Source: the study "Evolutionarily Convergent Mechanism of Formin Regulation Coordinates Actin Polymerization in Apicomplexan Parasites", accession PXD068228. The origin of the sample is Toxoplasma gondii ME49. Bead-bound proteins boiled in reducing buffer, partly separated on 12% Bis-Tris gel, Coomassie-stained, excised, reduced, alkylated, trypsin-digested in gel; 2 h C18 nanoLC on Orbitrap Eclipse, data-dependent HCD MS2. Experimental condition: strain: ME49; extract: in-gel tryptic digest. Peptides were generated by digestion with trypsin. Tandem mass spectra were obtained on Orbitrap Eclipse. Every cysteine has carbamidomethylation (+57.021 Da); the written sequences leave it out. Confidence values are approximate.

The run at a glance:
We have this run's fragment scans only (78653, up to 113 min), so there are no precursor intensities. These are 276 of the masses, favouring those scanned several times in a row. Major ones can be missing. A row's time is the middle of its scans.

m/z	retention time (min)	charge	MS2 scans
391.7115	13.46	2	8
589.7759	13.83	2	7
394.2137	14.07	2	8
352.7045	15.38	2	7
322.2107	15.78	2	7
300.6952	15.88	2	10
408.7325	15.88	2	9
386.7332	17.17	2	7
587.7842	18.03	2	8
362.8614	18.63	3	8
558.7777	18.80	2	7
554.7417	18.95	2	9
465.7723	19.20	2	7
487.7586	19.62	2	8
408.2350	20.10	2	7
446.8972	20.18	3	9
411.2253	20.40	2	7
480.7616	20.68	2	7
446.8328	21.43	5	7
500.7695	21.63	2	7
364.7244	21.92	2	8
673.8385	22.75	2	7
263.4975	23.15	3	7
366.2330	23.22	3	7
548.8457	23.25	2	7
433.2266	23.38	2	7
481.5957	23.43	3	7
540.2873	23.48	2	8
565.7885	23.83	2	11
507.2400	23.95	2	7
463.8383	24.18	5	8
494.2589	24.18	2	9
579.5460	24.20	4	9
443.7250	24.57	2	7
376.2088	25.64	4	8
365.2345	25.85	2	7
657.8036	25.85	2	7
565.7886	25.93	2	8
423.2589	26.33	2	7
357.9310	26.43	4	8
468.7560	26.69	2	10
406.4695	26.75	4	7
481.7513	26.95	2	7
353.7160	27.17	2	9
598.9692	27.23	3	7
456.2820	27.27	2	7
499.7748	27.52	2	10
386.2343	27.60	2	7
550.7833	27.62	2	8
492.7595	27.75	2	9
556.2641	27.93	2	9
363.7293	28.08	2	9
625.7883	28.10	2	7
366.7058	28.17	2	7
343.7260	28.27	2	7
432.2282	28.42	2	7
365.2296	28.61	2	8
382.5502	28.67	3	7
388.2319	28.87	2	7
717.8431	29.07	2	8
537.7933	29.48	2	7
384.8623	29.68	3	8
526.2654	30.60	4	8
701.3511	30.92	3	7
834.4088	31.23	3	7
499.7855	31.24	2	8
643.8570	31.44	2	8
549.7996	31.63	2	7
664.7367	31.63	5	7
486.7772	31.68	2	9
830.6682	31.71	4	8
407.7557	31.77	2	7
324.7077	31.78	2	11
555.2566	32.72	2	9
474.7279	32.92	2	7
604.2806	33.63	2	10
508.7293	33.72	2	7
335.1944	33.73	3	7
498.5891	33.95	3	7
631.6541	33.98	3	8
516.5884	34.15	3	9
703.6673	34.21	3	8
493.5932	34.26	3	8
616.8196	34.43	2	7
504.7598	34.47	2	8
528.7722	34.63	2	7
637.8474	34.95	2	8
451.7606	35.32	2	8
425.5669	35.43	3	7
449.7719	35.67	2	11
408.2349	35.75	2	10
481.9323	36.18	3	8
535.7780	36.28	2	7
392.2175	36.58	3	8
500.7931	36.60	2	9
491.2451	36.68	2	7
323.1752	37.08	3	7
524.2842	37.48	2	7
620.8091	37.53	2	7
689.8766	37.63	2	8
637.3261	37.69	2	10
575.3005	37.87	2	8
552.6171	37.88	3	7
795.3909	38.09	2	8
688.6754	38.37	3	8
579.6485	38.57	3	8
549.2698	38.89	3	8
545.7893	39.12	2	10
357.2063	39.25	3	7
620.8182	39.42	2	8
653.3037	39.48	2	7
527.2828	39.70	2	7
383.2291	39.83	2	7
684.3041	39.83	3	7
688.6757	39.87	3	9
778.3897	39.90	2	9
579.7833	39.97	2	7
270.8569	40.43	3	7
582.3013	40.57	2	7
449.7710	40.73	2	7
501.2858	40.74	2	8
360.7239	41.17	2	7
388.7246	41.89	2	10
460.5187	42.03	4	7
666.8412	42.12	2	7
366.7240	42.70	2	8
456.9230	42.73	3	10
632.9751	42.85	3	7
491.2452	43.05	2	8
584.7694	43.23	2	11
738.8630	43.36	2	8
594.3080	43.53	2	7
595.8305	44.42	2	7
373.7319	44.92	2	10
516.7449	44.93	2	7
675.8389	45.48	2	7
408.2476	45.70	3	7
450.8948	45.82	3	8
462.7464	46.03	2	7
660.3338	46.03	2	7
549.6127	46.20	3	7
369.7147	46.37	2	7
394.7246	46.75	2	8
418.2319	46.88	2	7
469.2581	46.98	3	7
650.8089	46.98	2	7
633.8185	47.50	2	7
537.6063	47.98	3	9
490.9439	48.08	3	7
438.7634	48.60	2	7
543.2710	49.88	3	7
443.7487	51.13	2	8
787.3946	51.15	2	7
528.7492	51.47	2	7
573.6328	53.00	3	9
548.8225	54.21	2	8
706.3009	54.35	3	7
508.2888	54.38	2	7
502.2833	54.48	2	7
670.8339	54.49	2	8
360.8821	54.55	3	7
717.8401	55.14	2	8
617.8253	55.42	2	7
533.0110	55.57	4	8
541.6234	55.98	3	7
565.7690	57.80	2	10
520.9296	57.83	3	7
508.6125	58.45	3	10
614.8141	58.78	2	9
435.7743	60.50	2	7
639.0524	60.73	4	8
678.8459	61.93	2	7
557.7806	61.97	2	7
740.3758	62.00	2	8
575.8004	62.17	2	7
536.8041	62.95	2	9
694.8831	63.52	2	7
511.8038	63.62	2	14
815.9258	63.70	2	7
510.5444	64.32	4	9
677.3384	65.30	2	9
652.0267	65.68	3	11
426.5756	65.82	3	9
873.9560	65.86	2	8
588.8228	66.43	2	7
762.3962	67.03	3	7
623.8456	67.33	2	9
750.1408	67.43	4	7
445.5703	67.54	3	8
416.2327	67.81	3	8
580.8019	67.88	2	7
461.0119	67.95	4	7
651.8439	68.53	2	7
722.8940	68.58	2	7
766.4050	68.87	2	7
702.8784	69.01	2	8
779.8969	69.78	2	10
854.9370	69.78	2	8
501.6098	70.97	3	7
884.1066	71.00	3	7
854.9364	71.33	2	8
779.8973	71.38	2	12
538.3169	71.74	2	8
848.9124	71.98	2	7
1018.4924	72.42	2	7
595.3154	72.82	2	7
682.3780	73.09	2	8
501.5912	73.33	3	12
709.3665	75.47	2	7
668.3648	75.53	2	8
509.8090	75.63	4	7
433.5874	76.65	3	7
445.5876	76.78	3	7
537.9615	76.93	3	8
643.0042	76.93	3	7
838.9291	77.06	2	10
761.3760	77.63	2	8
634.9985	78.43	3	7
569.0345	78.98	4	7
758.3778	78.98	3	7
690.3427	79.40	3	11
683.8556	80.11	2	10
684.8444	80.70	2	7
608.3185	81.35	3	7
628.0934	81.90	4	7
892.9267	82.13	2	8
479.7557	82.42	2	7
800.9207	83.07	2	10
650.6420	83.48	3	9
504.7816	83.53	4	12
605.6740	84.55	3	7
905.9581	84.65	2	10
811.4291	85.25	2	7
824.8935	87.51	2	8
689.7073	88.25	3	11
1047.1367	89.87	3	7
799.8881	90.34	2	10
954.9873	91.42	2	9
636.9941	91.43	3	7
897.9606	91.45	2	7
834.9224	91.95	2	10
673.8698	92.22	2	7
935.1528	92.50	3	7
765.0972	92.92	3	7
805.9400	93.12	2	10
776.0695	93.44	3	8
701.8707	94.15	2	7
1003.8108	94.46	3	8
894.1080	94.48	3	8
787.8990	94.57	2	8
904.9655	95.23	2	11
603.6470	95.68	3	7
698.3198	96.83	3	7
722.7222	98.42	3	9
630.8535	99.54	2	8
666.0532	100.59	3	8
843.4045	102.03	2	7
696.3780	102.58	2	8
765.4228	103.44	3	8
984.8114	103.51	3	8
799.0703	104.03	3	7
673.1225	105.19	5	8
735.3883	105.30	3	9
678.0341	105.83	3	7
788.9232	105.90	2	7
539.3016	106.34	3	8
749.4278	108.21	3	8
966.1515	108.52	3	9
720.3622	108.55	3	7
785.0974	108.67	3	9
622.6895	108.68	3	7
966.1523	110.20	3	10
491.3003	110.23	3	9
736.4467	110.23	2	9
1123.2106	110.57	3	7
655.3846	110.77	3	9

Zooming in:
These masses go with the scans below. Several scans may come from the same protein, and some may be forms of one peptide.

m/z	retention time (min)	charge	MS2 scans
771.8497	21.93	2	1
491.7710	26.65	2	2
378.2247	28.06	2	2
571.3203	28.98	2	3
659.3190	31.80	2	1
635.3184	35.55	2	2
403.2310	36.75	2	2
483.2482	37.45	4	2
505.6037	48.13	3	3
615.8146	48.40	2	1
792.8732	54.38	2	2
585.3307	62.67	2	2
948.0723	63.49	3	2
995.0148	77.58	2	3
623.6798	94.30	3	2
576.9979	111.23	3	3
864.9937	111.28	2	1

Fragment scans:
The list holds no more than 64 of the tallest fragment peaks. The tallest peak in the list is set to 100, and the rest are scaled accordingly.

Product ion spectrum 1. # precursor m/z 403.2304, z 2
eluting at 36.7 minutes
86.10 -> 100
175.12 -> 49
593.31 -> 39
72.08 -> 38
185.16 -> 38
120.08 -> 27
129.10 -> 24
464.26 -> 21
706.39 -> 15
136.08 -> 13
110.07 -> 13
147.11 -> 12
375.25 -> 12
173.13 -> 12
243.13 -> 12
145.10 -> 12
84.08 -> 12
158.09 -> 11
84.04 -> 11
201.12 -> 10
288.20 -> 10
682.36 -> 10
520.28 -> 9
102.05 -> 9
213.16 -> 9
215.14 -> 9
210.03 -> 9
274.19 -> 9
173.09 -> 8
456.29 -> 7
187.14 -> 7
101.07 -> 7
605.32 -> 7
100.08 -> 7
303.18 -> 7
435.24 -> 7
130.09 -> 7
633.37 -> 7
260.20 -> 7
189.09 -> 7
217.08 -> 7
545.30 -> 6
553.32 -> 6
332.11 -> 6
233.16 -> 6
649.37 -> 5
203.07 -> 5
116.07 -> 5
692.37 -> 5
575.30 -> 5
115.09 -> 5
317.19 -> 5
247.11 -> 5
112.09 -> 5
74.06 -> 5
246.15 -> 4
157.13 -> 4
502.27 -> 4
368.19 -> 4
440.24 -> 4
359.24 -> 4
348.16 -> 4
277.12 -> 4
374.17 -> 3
Assigned peaks:
Imm-L/I: 86.10
y1: 175.12
y5: 593.31
Imm-V: 72.08
a2: 185.16
Imm-F: 120.08
y4: 464.26
y6: 706.39
int(LE): 243.13
y1-NH3: 158.09
Imm-E-H2O: 84.04
Imm-E: 102.05
b2: 213.16
int(LE-CO): 215.14
y5-H2O: 575.30
y3: 317.19
Imm-R-NH3: 112.09
y2: 246.15
int(EFA): 348.16
int(EF): 277.12
Interpretation: VLEFAAR, probability 99%
Source protein: Transmembrane protein (TGME49_226690, S8G627)

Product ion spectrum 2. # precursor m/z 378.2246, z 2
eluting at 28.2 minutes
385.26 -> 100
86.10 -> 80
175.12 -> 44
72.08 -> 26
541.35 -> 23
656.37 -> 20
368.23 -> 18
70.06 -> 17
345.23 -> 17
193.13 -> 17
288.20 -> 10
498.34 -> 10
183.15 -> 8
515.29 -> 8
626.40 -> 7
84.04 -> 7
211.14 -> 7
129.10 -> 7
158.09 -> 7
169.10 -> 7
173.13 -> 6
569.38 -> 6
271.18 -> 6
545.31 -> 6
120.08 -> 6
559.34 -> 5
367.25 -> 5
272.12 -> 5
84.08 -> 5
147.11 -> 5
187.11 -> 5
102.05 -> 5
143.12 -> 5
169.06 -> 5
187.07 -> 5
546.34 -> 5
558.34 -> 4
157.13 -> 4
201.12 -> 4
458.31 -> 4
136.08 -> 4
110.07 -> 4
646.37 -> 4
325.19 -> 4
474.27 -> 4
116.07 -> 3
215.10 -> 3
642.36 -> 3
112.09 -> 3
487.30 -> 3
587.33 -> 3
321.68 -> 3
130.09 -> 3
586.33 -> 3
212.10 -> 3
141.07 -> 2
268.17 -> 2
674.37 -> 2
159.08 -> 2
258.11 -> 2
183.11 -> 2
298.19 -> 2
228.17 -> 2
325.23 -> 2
Assigned peaks:
y3: 385.26
Imm-L/I: 86.10
y1: 175.12
y3-NH3: 368.23
Imm-P: 70.06
y2: 288.20
y4: 498.34
int(LP-CO): 183.15
y6: 626.40
Imm-E-H2O: 84.04
int(LP): 211.14
y1-NH3: 158.09
y5: 569.38
y2-NH3: 271.18
y3-H2O: 367.25
a1: 102.05
b2-H2O: 169.06
b2: 187.07
Imm-R-NH3: 112.09
a2: 159.08
b3: 258.11
Interpretation: EGALPLR, probability 99%
Source protein: Transmembrane protein (TGME49_226690, S8G627)

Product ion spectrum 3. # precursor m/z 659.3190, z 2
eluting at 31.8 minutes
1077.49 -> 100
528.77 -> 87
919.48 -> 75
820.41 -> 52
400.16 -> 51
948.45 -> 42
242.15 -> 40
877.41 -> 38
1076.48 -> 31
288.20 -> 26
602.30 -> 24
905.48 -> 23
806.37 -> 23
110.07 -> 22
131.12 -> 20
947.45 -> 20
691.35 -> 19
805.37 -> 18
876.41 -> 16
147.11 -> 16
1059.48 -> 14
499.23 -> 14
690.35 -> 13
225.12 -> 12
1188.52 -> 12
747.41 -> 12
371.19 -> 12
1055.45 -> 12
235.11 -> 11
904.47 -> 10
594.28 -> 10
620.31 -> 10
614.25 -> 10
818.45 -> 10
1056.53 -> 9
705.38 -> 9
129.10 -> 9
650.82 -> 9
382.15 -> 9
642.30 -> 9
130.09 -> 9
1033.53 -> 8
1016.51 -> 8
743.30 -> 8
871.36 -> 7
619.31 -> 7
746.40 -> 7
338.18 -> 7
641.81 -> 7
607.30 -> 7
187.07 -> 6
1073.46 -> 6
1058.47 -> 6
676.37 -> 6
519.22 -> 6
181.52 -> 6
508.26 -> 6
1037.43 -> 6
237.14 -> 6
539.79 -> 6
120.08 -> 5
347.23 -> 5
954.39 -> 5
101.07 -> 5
Assigned peaks:
b2: 242.15
y10: 1076.48
y2: 288.20
y9: 947.45
y7: 805.37
y8: 876.41
y10-NH3: 1059.48
y6: 690.35
b2-NH3: 225.12
b3: 371.19
y5: 619.31
y10-H2O: 1058.47
Imm-Q: 101.07
Interpretation: LQEAADASEDLR, probability 99%
Source protein: Transmembrane protein (TGME49_226690, S8G627)

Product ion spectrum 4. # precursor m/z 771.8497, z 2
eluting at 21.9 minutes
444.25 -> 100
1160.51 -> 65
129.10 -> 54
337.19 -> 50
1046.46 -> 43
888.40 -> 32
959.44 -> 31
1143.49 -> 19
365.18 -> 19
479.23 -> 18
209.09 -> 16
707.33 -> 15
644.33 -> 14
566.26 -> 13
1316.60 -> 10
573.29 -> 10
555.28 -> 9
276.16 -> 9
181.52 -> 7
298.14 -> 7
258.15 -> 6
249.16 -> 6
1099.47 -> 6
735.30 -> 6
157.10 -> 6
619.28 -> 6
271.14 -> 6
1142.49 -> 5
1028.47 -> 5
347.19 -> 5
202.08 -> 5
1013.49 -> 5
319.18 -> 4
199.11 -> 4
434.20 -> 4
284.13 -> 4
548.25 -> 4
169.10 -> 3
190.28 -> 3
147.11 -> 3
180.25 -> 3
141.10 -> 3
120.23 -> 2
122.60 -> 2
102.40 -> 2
Assigned peaks:
y4: 444.25
y11: 1160.51
y1-H2O: 129.10
y10: 1046.46
y8: 888.40
y9: 959.44
y11-NH3: 1143.49
b4-H2O: 365.18
b5-H2O: 479.23
b2-H2O: 209.09
y14^2: 707.33
y6: 644.33
b6-H2O: 566.26
y13: 1316.60
y5: 573.29
y5-H2O: 555.28
y2: 276.16
int(AEP): 298.14
y2-H2O: 258.15
b11: 1099.47
int(GV): 157.10
int(GVN): 271.14
y11-H2O: 1142.49
y3: 347.19
int(NS): 202.08
a2: 199.11
b3: 284.13
int(PA): 169.10
y1: 147.11
int(PA-CO): 141.10
Interpretation: EPGVNSADEAEPAEK, probability 99%
Source protein: Transmembrane protein (TGME49_226690, S8G627)

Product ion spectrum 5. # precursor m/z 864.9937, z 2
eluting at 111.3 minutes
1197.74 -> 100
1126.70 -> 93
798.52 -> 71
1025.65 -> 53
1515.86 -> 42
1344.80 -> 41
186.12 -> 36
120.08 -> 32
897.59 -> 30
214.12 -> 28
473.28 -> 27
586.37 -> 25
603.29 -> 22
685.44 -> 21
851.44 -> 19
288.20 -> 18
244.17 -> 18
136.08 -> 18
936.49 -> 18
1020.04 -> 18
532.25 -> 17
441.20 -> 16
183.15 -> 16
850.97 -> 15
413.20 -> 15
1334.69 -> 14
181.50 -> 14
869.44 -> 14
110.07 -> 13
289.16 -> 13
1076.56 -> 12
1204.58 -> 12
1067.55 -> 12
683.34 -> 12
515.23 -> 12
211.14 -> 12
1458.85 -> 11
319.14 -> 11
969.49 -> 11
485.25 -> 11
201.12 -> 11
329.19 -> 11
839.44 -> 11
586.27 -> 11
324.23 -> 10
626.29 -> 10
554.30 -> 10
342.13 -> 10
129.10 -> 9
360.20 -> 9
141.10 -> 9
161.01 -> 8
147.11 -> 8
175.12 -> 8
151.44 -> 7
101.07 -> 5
Assigned peaks:
y11: 1197.74
y10: 1126.70
y7: 798.52
y9: 1025.65
y14: 1515.86
y12: 1344.80
a2: 186.12
Imm-F: 120.08
y8: 897.59
b2: 214.12
y4: 473.28
y5: 586.37
b6: 603.29
y6: 685.44
b5: 532.25
y2: 289.16
b5-NH3: 515.23
y13: 1458.85
int(GNF): 319.14
b6-NH3: 586.27
y1: 175.12
Imm-Q: 101.07
Interpretation: NVGNFATQVLVIALNR, probability 99%
Source protein: Transmembrane protein (TGME49_226690, S8G627)

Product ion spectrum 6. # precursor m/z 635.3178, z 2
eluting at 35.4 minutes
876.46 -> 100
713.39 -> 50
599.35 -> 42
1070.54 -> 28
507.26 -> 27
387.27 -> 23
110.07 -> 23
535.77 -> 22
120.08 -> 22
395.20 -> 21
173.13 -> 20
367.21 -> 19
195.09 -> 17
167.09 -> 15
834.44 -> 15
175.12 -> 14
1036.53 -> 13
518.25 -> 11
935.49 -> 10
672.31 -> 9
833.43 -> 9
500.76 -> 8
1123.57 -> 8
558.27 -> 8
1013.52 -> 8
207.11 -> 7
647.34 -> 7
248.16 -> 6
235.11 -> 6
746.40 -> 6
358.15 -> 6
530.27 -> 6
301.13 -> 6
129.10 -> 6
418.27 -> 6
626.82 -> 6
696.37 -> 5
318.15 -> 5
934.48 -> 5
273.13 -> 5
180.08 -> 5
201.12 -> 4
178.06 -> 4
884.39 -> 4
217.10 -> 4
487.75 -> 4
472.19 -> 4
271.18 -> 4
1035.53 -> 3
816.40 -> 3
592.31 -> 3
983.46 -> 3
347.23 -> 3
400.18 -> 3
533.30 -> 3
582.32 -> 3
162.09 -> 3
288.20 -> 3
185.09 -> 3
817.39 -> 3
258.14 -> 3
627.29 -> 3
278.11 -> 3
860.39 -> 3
Assigned peaks:
Imm-F: 120.08
y8: 833.43
a2: 207.11
y6: 647.34
y2: 248.16
b2: 235.11
y7: 746.40
y1-H2O: 129.10
y4: 418.27
b3-H2O: 318.15
y9: 934.48
b2-H2O: 217.10
y10: 1035.53
y8-NH3: 816.40
y3: 347.23
y5: 533.30
Interpretation: FSTTSVNDAVTK, probability 90%
Source protein: Transmembrane protein (TGME49_226690, S8G627)
Apparently also in the isolation window: SLGHYNPDVIR (2+, m/z 635.83): y1 175.12, b2 201.12, b3 258.14, y2 288.20, y3 387.27, b4 395.20, b5 558.27, y5 599.35, b6 672.31, y6 713.39, y7 876.46, b8 884.39, y8 1013.52, y9 1070.54

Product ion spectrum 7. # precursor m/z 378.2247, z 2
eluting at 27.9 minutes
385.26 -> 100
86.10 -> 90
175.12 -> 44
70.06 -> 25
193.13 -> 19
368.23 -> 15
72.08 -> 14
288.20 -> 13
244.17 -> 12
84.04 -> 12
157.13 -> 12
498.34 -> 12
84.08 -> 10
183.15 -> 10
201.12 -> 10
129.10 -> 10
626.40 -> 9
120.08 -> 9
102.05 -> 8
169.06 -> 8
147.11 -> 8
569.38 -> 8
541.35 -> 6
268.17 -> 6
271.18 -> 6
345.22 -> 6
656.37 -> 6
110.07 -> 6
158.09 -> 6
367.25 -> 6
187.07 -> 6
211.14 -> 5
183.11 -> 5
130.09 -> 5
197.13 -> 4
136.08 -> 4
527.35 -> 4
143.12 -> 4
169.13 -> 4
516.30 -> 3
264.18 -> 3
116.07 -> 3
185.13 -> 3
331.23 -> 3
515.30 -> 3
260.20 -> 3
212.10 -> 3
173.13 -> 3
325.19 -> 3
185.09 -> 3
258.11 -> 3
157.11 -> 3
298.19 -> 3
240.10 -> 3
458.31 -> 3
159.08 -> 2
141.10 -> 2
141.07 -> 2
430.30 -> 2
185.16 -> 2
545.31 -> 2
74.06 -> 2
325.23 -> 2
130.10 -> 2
Same precursor as scan 2 and at about the same time. The peaks in common include that scan's b2, b3, y1, y2, y3, y4, y5 and y6.
Assigned peaks:
y3: 385.26
Imm-L/I: 86.10
y1: 175.12
Imm-P: 70.06
y3-NH3: 368.23
y2: 288.20
Imm-E-H2O: 84.04
int(AL-CO): 157.13
y4: 498.34
int(LP-CO): 183.15
y6: 626.40
a1: 102.05
b2-H2O: 169.06
y5: 569.38
y2-NH3: 271.18
y1-NH3: 158.09
y3-H2O: 367.25
b2: 187.07
int(LP): 211.14
int(AL): 185.13
b3: 258.11
y1-H2O: 157.11
b3-H2O: 240.10
a2: 159.08
Interpretation: EGALPLR, probability 99%
Source protein: Transmembrane protein (TGME49_226690, S8G627)

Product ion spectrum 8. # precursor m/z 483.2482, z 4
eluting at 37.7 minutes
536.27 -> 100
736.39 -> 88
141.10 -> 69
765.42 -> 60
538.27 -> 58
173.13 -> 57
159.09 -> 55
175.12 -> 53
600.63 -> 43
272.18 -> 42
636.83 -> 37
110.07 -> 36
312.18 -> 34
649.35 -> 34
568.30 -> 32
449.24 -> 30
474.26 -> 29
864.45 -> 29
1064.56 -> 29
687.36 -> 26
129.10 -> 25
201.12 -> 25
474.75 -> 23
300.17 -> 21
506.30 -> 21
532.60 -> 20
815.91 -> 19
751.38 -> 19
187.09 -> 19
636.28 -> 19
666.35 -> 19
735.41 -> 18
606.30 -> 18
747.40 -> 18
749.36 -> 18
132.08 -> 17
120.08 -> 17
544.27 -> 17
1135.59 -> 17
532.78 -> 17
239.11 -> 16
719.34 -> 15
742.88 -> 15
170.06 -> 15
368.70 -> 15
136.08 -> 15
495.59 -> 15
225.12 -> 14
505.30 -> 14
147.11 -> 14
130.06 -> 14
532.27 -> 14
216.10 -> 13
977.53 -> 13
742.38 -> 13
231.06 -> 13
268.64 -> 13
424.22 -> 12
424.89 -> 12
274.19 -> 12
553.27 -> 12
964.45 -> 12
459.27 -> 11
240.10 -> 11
Assigned peaks:
y4: 536.27
y6: 736.39
int(SL-CO): 173.13
Imm-W: 159.09
y1: 175.12
a2: 272.18
y11^2: 636.83
Imm-H: 110.07
y2: 312.18
y5: 649.35
y10^2: 568.30
y3: 449.24
y7: 864.45
y9: 1064.56
y12^2: 687.36
int(SL): 201.12
b2: 300.17
y14^2: 815.91
y13^2: 751.38
y15^3: 606.30
y14^3: 544.27
y10: 1135.59
y9^2: 532.78
int(TH): 239.11
y13-NH3^2: 742.88
y6^2: 368.70
y3^2: 225.12
y8: 977.53
y13-H2O^2: 742.38
y4^2: 268.64
y7-NH3^2: 424.22
y11^3: 424.89
Interpretation: LWEQTHASLQSLSHHR, probability 99%
Source protein: Transmembrane protein (TGME49_226690, S8G627)

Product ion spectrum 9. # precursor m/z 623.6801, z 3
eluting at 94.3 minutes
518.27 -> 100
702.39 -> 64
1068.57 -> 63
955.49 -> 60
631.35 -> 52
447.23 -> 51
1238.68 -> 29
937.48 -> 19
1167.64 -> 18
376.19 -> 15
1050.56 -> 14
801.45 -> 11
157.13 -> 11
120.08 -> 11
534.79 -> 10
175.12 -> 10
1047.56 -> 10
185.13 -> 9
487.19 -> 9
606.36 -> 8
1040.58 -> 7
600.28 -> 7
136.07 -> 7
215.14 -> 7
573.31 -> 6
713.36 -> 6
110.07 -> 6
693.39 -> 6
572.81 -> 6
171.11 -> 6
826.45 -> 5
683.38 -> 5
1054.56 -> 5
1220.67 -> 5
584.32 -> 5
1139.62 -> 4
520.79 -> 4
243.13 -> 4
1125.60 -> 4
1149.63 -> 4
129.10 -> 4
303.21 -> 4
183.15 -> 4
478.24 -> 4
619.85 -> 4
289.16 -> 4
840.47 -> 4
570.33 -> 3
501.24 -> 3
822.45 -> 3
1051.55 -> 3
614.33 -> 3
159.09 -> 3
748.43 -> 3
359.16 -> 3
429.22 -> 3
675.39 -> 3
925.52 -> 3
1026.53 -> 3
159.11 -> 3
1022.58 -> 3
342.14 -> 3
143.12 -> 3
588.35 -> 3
Assigned peaks:
y5: 518.27
y7: 702.39
b9: 1068.57
b8: 955.49
y6: 631.35
y4: 447.23
b11: 1238.68
b8-H2O: 937.48
b10: 1167.64
y3: 376.19
b9-H2O: 1050.56
y8: 801.45
int(AI-CO): 157.13
Imm-F: 120.08
b9^2: 534.79
y1: 175.12
int(AI): 185.13
int(HSFD): 487.19
b5: 606.36
a9: 1040.58
a2: 215.14
Imm-H: 110.07
b6: 693.39
int(VA): 171.11
b11-H2O: 1220.67
b10^2: 584.32
b2: 243.13
b10-H2O: 1149.63
b8^2: 478.24
y2: 289.16
b7: 840.47
y5-NH3: 501.24
b7-H2O: 822.45
y6-NH3: 614.33
y3-NH3: 359.16
y4-H2O: 429.22
b6-H2O: 675.39
int(VA-CO): 143.12
b5-H2O: 588.35
Interpretation: EILLHSFDIVAIAASNR, probability 99%
Source protein: Transmembrane protein (TGME49_226690, S8G627)

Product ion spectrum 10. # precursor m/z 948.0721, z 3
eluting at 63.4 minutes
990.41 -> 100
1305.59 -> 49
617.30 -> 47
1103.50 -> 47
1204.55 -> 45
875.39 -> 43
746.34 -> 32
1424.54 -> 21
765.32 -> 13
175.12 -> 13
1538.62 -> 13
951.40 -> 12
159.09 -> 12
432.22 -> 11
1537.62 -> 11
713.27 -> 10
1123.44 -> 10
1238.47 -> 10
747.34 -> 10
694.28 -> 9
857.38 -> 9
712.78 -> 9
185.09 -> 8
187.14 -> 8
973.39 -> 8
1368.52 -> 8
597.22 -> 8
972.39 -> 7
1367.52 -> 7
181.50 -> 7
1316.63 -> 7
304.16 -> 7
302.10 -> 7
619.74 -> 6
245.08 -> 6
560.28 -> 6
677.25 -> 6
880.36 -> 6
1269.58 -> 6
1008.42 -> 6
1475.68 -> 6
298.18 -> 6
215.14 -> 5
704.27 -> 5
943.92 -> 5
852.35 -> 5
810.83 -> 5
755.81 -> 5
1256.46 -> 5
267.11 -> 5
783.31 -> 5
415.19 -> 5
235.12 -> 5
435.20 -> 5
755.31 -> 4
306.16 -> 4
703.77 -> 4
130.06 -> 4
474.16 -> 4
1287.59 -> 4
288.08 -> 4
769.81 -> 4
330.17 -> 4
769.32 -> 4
Assigned peaks:
y8: 990.41
y11: 1305.59
y5: 617.30
y9: 1103.50
y10: 1204.55
y7: 875.39
y6: 746.34
b13: 1424.54
b7: 765.32
y1: 175.12
b14+i: 1538.62
b8: 951.40
Imm-W: 159.09
y3: 432.22
b14: 1537.62
b13^2+i: 713.27
b10: 1123.44
b11: 1238.47
int(PHETND): 694.28
y7-H2O: 857.38
b13^2: 712.78
int(LT-CO): 187.14
y8-NH3: 973.39
b12+i: 1368.52
b12: 1367.52
y2: 304.16
int(DEG): 302.10
b11^2: 619.74
int(DE): 245.08
y4: 560.28
b9: 1008.42
int(LT): 215.14
b15-H2O^2: 810.83
int(HE): 267.11
y3-NH3: 415.19
int(PH): 235.12
b4: 435.20
b3: 306.16
b13-H2O^2: 703.77
int(DWGD): 474.16
y11-H2O: 1287.59
int(GDD): 288.08
b14^2+i: 769.81
int(TLD): 330.17
b14^2: 769.32
Interpretation: APHETNDWGDDEGLTTLDEEGQQER, probability 99%
Source protein: Transmembrane protein (TGME49_226690, S8G627)

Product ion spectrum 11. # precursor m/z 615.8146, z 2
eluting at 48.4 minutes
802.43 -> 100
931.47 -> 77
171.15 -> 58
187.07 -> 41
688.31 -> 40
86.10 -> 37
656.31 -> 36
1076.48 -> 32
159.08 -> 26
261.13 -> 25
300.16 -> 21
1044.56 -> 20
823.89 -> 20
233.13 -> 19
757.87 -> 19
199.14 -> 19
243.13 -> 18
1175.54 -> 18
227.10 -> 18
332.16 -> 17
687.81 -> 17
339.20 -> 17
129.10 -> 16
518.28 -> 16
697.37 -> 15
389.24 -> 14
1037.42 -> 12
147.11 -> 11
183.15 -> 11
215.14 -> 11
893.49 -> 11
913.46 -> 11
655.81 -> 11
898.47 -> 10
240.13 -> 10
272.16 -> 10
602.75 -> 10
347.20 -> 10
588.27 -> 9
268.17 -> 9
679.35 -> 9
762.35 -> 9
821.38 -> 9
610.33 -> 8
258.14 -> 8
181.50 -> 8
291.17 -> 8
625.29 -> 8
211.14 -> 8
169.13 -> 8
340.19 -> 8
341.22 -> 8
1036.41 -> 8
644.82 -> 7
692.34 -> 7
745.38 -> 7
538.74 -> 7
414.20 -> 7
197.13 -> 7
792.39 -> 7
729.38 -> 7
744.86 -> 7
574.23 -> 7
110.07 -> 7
Assigned peaks:
y7: 802.43
y8: 931.47
b2: 187.07
Imm-L/I: 86.10
a2: 159.08
b3: 300.16
y9: 1044.56
y1-H2O: 129.10
y4: 518.28
y3: 389.24
y1: 147.11
y8-H2O: 913.46
a3: 272.16
y2-H2O: 258.14
int(EGQV): 414.20
Interpretation: DALEGQVELEK, probability 99%
Source protein: Transmembrane protein (TGME49_226690, S8G627)
Apparently also in the isolation window: M(ox)LAPEIVGQEHYDTAR (3+, m/z 615.97): b2 261.13, b3 332.16, y3 347.20, y5 625.29, y6 762.35, y9 1076.48, y10 1175.54

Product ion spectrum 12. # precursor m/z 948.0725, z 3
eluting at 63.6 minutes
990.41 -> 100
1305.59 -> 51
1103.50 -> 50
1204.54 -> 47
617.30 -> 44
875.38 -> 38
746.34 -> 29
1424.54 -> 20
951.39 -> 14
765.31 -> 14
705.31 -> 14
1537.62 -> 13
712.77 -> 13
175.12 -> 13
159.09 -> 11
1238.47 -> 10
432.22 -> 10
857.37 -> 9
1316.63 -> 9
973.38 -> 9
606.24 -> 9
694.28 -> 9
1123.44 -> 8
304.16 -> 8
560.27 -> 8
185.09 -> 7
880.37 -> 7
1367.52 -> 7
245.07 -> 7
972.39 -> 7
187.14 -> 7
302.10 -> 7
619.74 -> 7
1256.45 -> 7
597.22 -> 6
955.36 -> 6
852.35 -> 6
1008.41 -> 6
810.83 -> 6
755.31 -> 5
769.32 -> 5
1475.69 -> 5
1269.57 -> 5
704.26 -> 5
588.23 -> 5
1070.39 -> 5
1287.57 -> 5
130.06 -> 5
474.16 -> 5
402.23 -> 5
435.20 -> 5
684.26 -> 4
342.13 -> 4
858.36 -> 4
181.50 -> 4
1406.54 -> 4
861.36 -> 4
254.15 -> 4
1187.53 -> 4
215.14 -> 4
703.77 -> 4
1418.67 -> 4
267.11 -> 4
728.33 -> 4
Same precursor as scan 10 and at about the same time. Shared peaks include that scan's y4, y5, y6, y7, y8, y9, y10 and y11.
Assigned peaks:
y8: 990.41
y11: 1305.59
y9: 1103.50
y10: 1204.54
y5: 617.30
y7: 875.38
y6: 746.34
b13: 1424.54
b8: 951.39
b7: 765.31
b14: 1537.62
b13^2: 712.77
y1: 175.12
Imm-W: 159.09
b11: 1238.47
y3: 432.22
y7-H2O: 857.37
y8-NH3: 973.38
int(PHETND): 694.28
b10: 1123.44
y2: 304.16
y4: 560.27
b12: 1367.52
int(DE): 245.07
y8-H2O: 972.39
int(LT-CO): 187.14
int(DEG): 302.10
b11^2: 619.74
b9: 1008.41
b15-H2O^2: 810.83
y13: 1475.69
b13-NH3^2: 704.26
y11-H2O: 1287.57
b4: 435.20
b12^2: 684.26
y7-NH3: 858.36
b16-H2O^2: 861.36
int(LT): 215.14
b13-H2O^2: 703.77
y12: 1418.67
int(HE): 267.11
y6-H2O: 728.33
Interpretation: APHETNDWGDDEGLTTLDEEGQQER, probability 99%
Source protein: Transmembrane protein (TGME49_226690, S8G627)

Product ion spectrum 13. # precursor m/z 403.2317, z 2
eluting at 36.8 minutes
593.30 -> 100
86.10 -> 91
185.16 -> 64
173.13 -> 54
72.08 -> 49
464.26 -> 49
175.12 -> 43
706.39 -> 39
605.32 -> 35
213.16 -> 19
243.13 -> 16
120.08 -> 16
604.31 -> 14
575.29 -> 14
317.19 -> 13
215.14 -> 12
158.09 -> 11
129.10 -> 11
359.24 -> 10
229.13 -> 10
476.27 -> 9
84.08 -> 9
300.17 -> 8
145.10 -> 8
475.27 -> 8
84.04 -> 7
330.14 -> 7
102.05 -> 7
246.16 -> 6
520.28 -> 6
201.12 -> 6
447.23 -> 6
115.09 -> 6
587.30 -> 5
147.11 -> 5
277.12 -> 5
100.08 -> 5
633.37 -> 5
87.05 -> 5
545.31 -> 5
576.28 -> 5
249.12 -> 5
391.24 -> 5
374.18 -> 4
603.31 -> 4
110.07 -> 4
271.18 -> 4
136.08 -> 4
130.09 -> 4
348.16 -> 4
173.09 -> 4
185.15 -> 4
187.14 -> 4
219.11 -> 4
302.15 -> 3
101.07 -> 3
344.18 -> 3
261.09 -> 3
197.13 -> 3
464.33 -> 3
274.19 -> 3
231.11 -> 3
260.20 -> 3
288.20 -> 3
The same precursor as scan 1 and at about the same time. Recurring here: that scan's b2, y1, y2, y3, y4, y5 and y6.
Assigned peaks:
y5: 593.30
Imm-L/I: 86.10
a2: 185.16
Imm-V: 72.08
y4: 464.26
y1: 175.12
y6: 706.39
b2: 213.16
int(LE): 243.13
Imm-F: 120.08
y5-H2O: 575.29
y3: 317.19
int(LE-CO): 215.14
y1-NH3: 158.09
y2-NH3: 229.13
y3-NH3: 300.17
Imm-E-H2O: 84.04
Imm-E: 102.05
y2: 246.16
y4-NH3: 447.23
int(EF): 277.12
y5-NH3: 576.28
int(EF-CO): 249.12
int(FA): 219.11
Interpretation: VLEFAAR, probability 99%
Source protein: Transmembrane protein (TGME49_226690, S8G627)

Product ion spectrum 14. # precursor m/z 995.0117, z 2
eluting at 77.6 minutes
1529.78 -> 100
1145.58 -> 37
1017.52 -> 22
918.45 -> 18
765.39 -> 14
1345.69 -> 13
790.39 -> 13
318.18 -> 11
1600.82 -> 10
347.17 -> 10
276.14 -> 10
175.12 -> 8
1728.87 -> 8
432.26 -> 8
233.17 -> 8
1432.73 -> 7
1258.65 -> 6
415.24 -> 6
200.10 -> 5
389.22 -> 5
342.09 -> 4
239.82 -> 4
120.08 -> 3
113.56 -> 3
Assigned peaks:
y13: 1529.78
y9: 1145.58
y8: 1017.52
y7: 918.45
y13^2: 765.39
y11: 1345.69
y6: 790.39
b3: 318.18
y14: 1600.82
int(FGAA): 347.17
int(FGA): 276.14
y1: 175.12
y16: 1728.87
a2: 233.17
y12: 1432.73
y10: 1258.65
int(GAA): 200.10
b4: 389.22
Imm-F: 120.08
Interpretation: LFGAAPSSIQVQNCELVR, probability 99%
Source protein: Transmembrane protein (TGME49_226690, S8G627)

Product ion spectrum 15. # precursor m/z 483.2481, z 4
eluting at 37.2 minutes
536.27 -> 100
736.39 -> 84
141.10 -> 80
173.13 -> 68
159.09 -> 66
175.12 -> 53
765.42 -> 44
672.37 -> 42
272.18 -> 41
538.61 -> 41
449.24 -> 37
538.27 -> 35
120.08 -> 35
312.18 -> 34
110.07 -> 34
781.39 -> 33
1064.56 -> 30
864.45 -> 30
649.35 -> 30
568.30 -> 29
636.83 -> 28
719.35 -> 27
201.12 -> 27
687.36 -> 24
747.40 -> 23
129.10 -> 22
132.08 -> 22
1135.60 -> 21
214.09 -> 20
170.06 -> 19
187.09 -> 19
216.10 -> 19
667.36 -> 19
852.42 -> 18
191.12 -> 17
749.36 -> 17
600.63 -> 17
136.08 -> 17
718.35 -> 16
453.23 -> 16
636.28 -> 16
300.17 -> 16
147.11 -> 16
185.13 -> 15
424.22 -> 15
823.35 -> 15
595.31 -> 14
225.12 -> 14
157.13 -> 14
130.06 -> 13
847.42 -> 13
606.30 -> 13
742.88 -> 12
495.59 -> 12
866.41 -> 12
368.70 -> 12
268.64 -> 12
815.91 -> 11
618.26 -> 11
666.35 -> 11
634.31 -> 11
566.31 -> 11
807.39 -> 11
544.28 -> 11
The same precursor as scan 8 and at about the same time. Recurring here: that scan's y9, y10, y10^2, y11^2, y12^2, y14^2, y14^3 and y15^3.
Assigned peaks:
y4: 536.27
y6: 736.39
int(SL-CO): 173.13
Imm-W: 159.09
y1: 175.12
a2: 272.18
y3: 449.24
y2: 312.18
Imm-H: 110.07
y9: 1064.56
y7: 864.45
y5: 649.35
y10^2: 568.30
y11^2: 636.83
int(SL): 201.12
y12^2: 687.36
y10: 1135.60
b2: 300.17
y7-NH3^2: 424.22
y3^2: 225.12
y7-NH3: 847.42
y15^3: 606.30
b7: 866.41
y6^2: 368.70
y4^2: 268.64
y14^2: 815.91
y14-NH3^2: 807.39
y14^3: 544.28
Interpretation: LWEQTHASLQSLSHHR, probability 99%
Source protein: Transmembrane protein (TGME49_226690, S8G627)

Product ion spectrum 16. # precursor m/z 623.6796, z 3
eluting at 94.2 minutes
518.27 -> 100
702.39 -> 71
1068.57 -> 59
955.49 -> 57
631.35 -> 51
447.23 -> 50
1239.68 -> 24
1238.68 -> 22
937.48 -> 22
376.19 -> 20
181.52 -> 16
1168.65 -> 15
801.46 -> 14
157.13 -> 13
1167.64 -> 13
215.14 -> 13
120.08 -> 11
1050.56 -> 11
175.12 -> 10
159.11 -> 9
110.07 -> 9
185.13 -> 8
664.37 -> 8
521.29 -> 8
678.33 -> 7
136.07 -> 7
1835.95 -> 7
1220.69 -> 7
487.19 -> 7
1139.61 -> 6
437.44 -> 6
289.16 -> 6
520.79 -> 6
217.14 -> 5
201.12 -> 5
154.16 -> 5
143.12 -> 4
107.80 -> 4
Same precursor as scan 9 and at about the same time. The peaks in common include scan 9's y1, y2, y3, y4, y5, y6, y7 and y8.
Assigned peaks:
y5: 518.27
y7: 702.39
b9: 1068.57
b8: 955.49
y6: 631.35
y4: 447.23
b11+i: 1239.68
b11: 1238.68
b8-H2O: 937.48
y3: 376.19
b10+i: 1168.65
y8: 801.46
int(AI-CO): 157.13
b10: 1167.64
a2: 215.14
Imm-F: 120.08
b9-H2O: 1050.56
y1: 175.12
Imm-H: 110.07
int(AI): 185.13
int(HSFD): 487.19
y2: 289.16
Interpretation: EILLHSFDIVAIAASNR, probability 99%
Source protein: Transmembrane protein (TGME49_226690, S8G627)

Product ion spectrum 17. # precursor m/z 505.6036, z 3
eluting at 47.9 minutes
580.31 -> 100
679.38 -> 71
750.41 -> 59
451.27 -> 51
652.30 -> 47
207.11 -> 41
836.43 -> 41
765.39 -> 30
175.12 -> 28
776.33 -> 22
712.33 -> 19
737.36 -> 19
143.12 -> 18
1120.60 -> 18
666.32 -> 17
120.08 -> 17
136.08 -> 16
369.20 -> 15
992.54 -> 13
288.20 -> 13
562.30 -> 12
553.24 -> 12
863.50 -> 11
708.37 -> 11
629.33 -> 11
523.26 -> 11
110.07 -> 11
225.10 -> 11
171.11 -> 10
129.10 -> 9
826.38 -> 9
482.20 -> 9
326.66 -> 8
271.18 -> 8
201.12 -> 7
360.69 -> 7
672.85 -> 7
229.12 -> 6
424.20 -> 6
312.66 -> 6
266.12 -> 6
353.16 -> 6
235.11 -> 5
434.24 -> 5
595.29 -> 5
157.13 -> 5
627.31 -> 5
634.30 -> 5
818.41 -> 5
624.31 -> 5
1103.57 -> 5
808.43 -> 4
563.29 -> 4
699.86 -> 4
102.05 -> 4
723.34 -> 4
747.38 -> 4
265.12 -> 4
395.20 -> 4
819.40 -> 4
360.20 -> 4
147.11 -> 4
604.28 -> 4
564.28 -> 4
Assigned peaks:
y4: 580.31
y5: 679.38
y6: 750.41
y3: 451.27
b6: 652.30
b8: 836.43
b7: 765.39
y1: 175.12
a2: 143.12
y9: 1120.60
Imm-Y: 136.08
y8: 992.54
y2: 288.20
y4-H2O: 562.30
y7: 863.50
y12^2: 708.37
y10^2: 629.33
b5: 523.26
Imm-H: 110.07
int(SH): 225.10
b2: 171.11
int(SHQE): 482.20
b6^2: 326.66
y2-NH3: 271.18
int(VE-CO): 201.12
y11^2: 672.85
int(VE): 229.12
int(ASHQ): 424.20
int(HQ): 266.12
int(SHQ): 353.16
y3-NH3: 434.24
b6-H2O: 634.30
b8-H2O: 818.41
a6: 624.31
y9-NH3: 1103.57
a8: 808.43
y12-NH3^2: 699.86
Imm-E: 102.05
b7-H2O: 747.38
b4: 395.20
b8-NH3: 819.40
Interpretation: VASHQELAVEYLR, probability 99%
Source protein: Transmembrane protein (TGME49_226690, S8G627)

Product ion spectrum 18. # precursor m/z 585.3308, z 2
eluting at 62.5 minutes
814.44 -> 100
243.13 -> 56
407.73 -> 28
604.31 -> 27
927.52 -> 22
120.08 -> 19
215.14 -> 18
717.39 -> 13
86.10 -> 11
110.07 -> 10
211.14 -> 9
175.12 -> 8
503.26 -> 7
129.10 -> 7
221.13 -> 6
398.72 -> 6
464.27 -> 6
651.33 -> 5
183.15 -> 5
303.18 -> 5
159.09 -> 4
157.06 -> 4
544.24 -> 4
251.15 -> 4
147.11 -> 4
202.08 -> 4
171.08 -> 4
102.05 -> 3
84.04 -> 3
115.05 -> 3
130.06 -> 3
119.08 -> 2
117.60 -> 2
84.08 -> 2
Assigned peaks:
y7: 814.44
b2: 243.13
y7^2: 407.73
y5: 604.31
y8: 927.52
a2: 215.14
y6: 717.39
Imm-L/I: 86.10
int(LP): 211.14
y1: 175.12
y4: 503.26
y7-H2O^2: 398.72
y8^2: 464.27
int(LP-CO): 183.15
y2: 303.18
Imm-E: 102.05
Imm-E-H2O: 84.04
Interpretation: LELPLTAEQR, probability 99%
Source protein: Transmembrane protein (TGME49_226690, S8G627)

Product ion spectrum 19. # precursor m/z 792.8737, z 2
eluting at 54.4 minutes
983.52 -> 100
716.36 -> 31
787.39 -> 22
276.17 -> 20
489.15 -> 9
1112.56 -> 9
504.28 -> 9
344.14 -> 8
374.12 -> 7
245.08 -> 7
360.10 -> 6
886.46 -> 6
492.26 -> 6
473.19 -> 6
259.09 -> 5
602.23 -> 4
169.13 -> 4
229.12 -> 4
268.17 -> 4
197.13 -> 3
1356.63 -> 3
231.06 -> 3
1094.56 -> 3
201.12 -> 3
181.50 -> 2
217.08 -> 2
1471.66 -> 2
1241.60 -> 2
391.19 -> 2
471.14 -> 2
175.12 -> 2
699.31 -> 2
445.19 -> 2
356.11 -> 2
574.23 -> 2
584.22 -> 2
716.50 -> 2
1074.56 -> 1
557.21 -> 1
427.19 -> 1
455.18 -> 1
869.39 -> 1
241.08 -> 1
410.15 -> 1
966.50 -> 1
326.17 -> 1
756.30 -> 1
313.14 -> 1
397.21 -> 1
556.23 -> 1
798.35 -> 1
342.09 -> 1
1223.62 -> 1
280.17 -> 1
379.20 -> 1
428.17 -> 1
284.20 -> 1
Assigned peaks:
y9: 983.52
y6: 716.36
y7: 787.39
y2: 276.17
int(DDEE): 489.15
y10: 1112.56
y4: 504.28
b3: 344.14
int(DEE): 374.12
int(DE): 245.08
int(DDE): 360.10
y8: 886.46
y9^2: 492.26
b4: 473.19
int(EE): 259.09
b5: 602.23
int(PV-CO): 169.13
b2: 229.12
int(PVA): 268.17
int(PV): 197.13
y12: 1356.63
int(DD): 231.06
y10-H2O: 1094.56
a2: 201.12
int(DT): 217.08
y13: 1471.66
y11: 1241.60
y3: 391.19
y1: 175.12
a4: 445.19
int(DEE-H2O): 356.11
a5: 574.23
b5-H2O: 584.22
b4-H2O: 455.18
b8: 869.39
int(EE-H2O): 241.08
int(EPV): 326.17
int(EPVA): 397.21
b7: 798.35
int(DDE-H2O): 342.09
Interpretation: IDDEEPVAPDIDTR, probability 99%
Source protein: Transmembrane protein (TGME49_226690, S8G627)

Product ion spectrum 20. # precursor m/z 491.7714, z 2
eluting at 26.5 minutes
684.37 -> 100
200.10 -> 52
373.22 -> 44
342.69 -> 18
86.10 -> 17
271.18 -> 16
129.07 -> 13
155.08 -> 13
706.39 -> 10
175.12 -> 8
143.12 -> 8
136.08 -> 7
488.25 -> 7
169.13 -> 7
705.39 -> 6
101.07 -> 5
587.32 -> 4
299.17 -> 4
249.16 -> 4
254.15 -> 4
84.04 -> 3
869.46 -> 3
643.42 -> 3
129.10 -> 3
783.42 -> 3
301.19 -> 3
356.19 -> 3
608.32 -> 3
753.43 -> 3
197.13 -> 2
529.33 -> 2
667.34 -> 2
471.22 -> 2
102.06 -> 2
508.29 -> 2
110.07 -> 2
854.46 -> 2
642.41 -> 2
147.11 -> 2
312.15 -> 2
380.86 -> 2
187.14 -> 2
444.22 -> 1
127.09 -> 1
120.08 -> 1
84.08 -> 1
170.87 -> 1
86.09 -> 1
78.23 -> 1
Assigned peaks:
y6: 684.37
b3: 200.10
y3: 373.22
y6^2: 342.69
a4: 271.18
b2: 129.07
y1: 175.12
y4: 488.25
int(VP-CO): 169.13
a2: 101.07
y5: 587.32
b4: 299.17
y3-NH3: 356.19
int(VP): 197.13
y6-NH3: 667.34
y4-NH3: 471.22
int(PVD): 312.15
Interpretation: GAAVPVDPTR, probability 99%
Source protein: Transmembrane protein (TGME49_226690, S8G627)

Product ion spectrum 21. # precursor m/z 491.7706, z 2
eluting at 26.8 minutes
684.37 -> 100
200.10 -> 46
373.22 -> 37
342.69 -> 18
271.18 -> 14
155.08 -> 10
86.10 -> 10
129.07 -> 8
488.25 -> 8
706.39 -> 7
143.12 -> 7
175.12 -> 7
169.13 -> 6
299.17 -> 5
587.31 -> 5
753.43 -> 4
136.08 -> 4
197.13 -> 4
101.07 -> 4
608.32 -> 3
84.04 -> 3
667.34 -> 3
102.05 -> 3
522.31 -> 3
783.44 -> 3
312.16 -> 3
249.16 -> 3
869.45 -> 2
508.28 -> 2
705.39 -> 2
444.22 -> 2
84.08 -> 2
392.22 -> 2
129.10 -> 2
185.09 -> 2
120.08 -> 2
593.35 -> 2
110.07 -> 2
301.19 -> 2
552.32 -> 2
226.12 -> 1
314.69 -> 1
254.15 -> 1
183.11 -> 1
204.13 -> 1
The same precursor as scan 20 and at about the same time. Recurring here: that scan's b3, b4, y1, y3, y4, y5, y6 and y6^2.
Assigned peaks:
y6: 684.37
b3: 200.10
y3: 373.22
y6^2: 342.69
a4: 271.18
b2: 129.07
y4: 488.25
y1: 175.12
int(VP-CO): 169.13
b4: 299.17
y5: 587.31
int(VP): 197.13
a2: 101.07
y6-NH3: 667.34
y7: 783.44
int(PVD): 312.16
y7^2: 392.22
Interpretation: GAAVPVDPTR, probability 99%
Source protein: Transmembrane protein (TGME49_226690, S8G627)

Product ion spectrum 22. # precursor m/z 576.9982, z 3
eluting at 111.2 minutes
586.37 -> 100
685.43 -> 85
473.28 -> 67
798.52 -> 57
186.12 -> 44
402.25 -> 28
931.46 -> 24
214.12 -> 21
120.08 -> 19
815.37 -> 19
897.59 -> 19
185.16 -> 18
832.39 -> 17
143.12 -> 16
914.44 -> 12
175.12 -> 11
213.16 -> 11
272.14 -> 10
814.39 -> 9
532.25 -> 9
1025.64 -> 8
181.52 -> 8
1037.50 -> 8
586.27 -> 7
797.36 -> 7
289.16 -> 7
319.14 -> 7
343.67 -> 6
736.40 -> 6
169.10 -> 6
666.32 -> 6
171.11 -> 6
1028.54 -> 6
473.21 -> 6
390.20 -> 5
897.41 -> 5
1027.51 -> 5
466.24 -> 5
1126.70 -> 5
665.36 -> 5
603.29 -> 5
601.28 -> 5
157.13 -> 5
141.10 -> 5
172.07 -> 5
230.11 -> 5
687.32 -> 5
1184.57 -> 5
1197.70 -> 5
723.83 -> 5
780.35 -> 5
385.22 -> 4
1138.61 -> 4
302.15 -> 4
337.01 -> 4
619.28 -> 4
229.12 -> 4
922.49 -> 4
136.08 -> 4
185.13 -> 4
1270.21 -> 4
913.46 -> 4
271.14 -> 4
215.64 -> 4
The same neutral mass as scan 5, in a different charge state and at about the same time. The peaks in common include scan 5's y2, y4, y5, y6, y7, y8, y9 and y10.
Assigned peaks:
y5: 586.37
y6: 685.43
y4: 473.28
y7: 798.52
a2: 186.12
y3: 402.25
b9: 931.46
b2: 214.12
Imm-F: 120.08
b8-NH3: 815.37
y8: 897.59
int(VL-CO): 185.16
b8: 832.39
b9-NH3: 914.44
y1: 175.12
int(VL): 213.16
y2-NH3: 272.14
b8-H2O: 814.39
b5: 532.25
y9: 1025.64
b6-NH3: 586.27
y2: 289.16
int(GNF): 319.14
b10-NH3: 1027.51
y10: 1126.70
b6: 603.29
int(IA-CO): 157.13
int(GN): 172.07
int(TQ): 230.11
b7-NH3: 687.32
y3-NH3: 385.22
int(IA): 185.13
b9-H2O: 913.46
b3: 271.14
Interpretation: NVGNFATQVLVIALNR, probability 99%
Source protein: Transmembrane protein (TGME49_226690, S8G627)

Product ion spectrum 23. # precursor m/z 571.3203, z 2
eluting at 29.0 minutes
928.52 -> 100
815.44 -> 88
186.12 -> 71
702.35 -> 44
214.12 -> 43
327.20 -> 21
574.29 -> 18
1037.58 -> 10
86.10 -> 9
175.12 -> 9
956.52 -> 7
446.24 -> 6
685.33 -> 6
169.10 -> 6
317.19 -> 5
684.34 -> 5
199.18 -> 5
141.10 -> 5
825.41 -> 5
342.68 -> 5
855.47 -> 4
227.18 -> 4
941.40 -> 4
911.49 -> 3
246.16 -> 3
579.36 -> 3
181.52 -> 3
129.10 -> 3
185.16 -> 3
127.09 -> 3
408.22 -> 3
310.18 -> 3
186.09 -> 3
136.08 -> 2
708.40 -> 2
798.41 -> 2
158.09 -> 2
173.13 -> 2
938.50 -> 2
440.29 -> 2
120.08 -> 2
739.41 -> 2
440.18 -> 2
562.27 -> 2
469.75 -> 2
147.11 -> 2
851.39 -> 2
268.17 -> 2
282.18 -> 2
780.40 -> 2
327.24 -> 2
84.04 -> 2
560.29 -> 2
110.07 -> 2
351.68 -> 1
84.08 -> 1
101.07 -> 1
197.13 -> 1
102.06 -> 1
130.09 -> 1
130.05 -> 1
Assigned peaks:
y8: 928.52
y7: 815.44
a2: 186.12
y6: 702.35
b2: 214.12
b3: 327.20
y5: 574.29
Imm-L/I: 86.10
y1: 175.12
y4: 446.24
y6-NH3: 685.33
y3: 317.19
y6-H2O: 684.34
int(IL-CO): 199.18
y6-H2O^2: 342.68
int(IL): 227.18
y8-NH3: 911.49
y2: 246.16
y7^2: 408.22
b3-NH3: 310.18
y7-NH3: 798.41
y1-NH3: 158.09
b4: 440.29
Imm-E-H2O: 84.04
y6^2: 351.68
Imm-Q: 101.07
Imm-E: 102.06
Interpretation: NVILQQEAAR, probability 99%
Source protein: Transmembrane protein (TGME49_226690, S8G627)

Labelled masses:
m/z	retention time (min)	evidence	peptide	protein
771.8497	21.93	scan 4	EPGVNSADEAEPAEK	Transmembrane protein (S8G627)
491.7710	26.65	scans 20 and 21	GAAVPVDPTR	Transmembrane protein (S8G627)
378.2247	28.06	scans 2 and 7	EGALPLR	Transmembrane protein (S8G627)
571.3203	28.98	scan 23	NVILQQEAAR	Transmembrane protein (S8G627)
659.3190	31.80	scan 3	LQEAADASEDLR	Transmembrane protein (S8G627)
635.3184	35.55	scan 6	FSTTSVNDAVTK	Transmembrane protein (S8G627)
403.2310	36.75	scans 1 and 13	VLEFAAR	Transmembrane protein (S8G627)
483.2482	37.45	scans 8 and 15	LWEQTHASLQSLSHHR	Transmembrane protein (S8G627)
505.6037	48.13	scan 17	VASHQELAVEYLR	Transmembrane protein (S8G627)
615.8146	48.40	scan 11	DALEGQVELEK	Transmembrane protein (S8G627)
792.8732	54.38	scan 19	IDDEEPVAPDIDTR	Transmembrane protein (S8G627)
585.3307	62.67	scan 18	LELPLTAEQR	Transmembrane protein (S8G627)
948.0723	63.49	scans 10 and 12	APHETNDWGDDEGLTTLDEEGQQER	Transmembrane protein (S8G627)
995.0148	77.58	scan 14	LFGAAPSSIQVQNCELVR	Transmembrane protein (S8G627)
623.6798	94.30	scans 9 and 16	EILLHSFDIVAIAASNR	Transmembrane protein (S8G627)
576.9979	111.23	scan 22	NVGNFATQVLVIALNR	Transmembrane protein (S8G627)
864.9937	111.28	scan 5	NVGNFATQVLVIALNR	Transmembrane protein (S8G627)

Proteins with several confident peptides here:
- Scans 1, 2, 3, 4, 5, 6, 7, 8, 9, 10, 11, 12, 13, 14, 15, 16, 17, 18, 19, 20, 21, 22 and 23: 16 peptides of Transmembrane protein (TGME49_226690, S8G627). These scans cover residues 179-200, 249-259, 272-296, 305-314, 385-409, 525-557, 674-706, 768-777, 812-818, 877-883, 908-923 and 947-960 of its 1011 residues.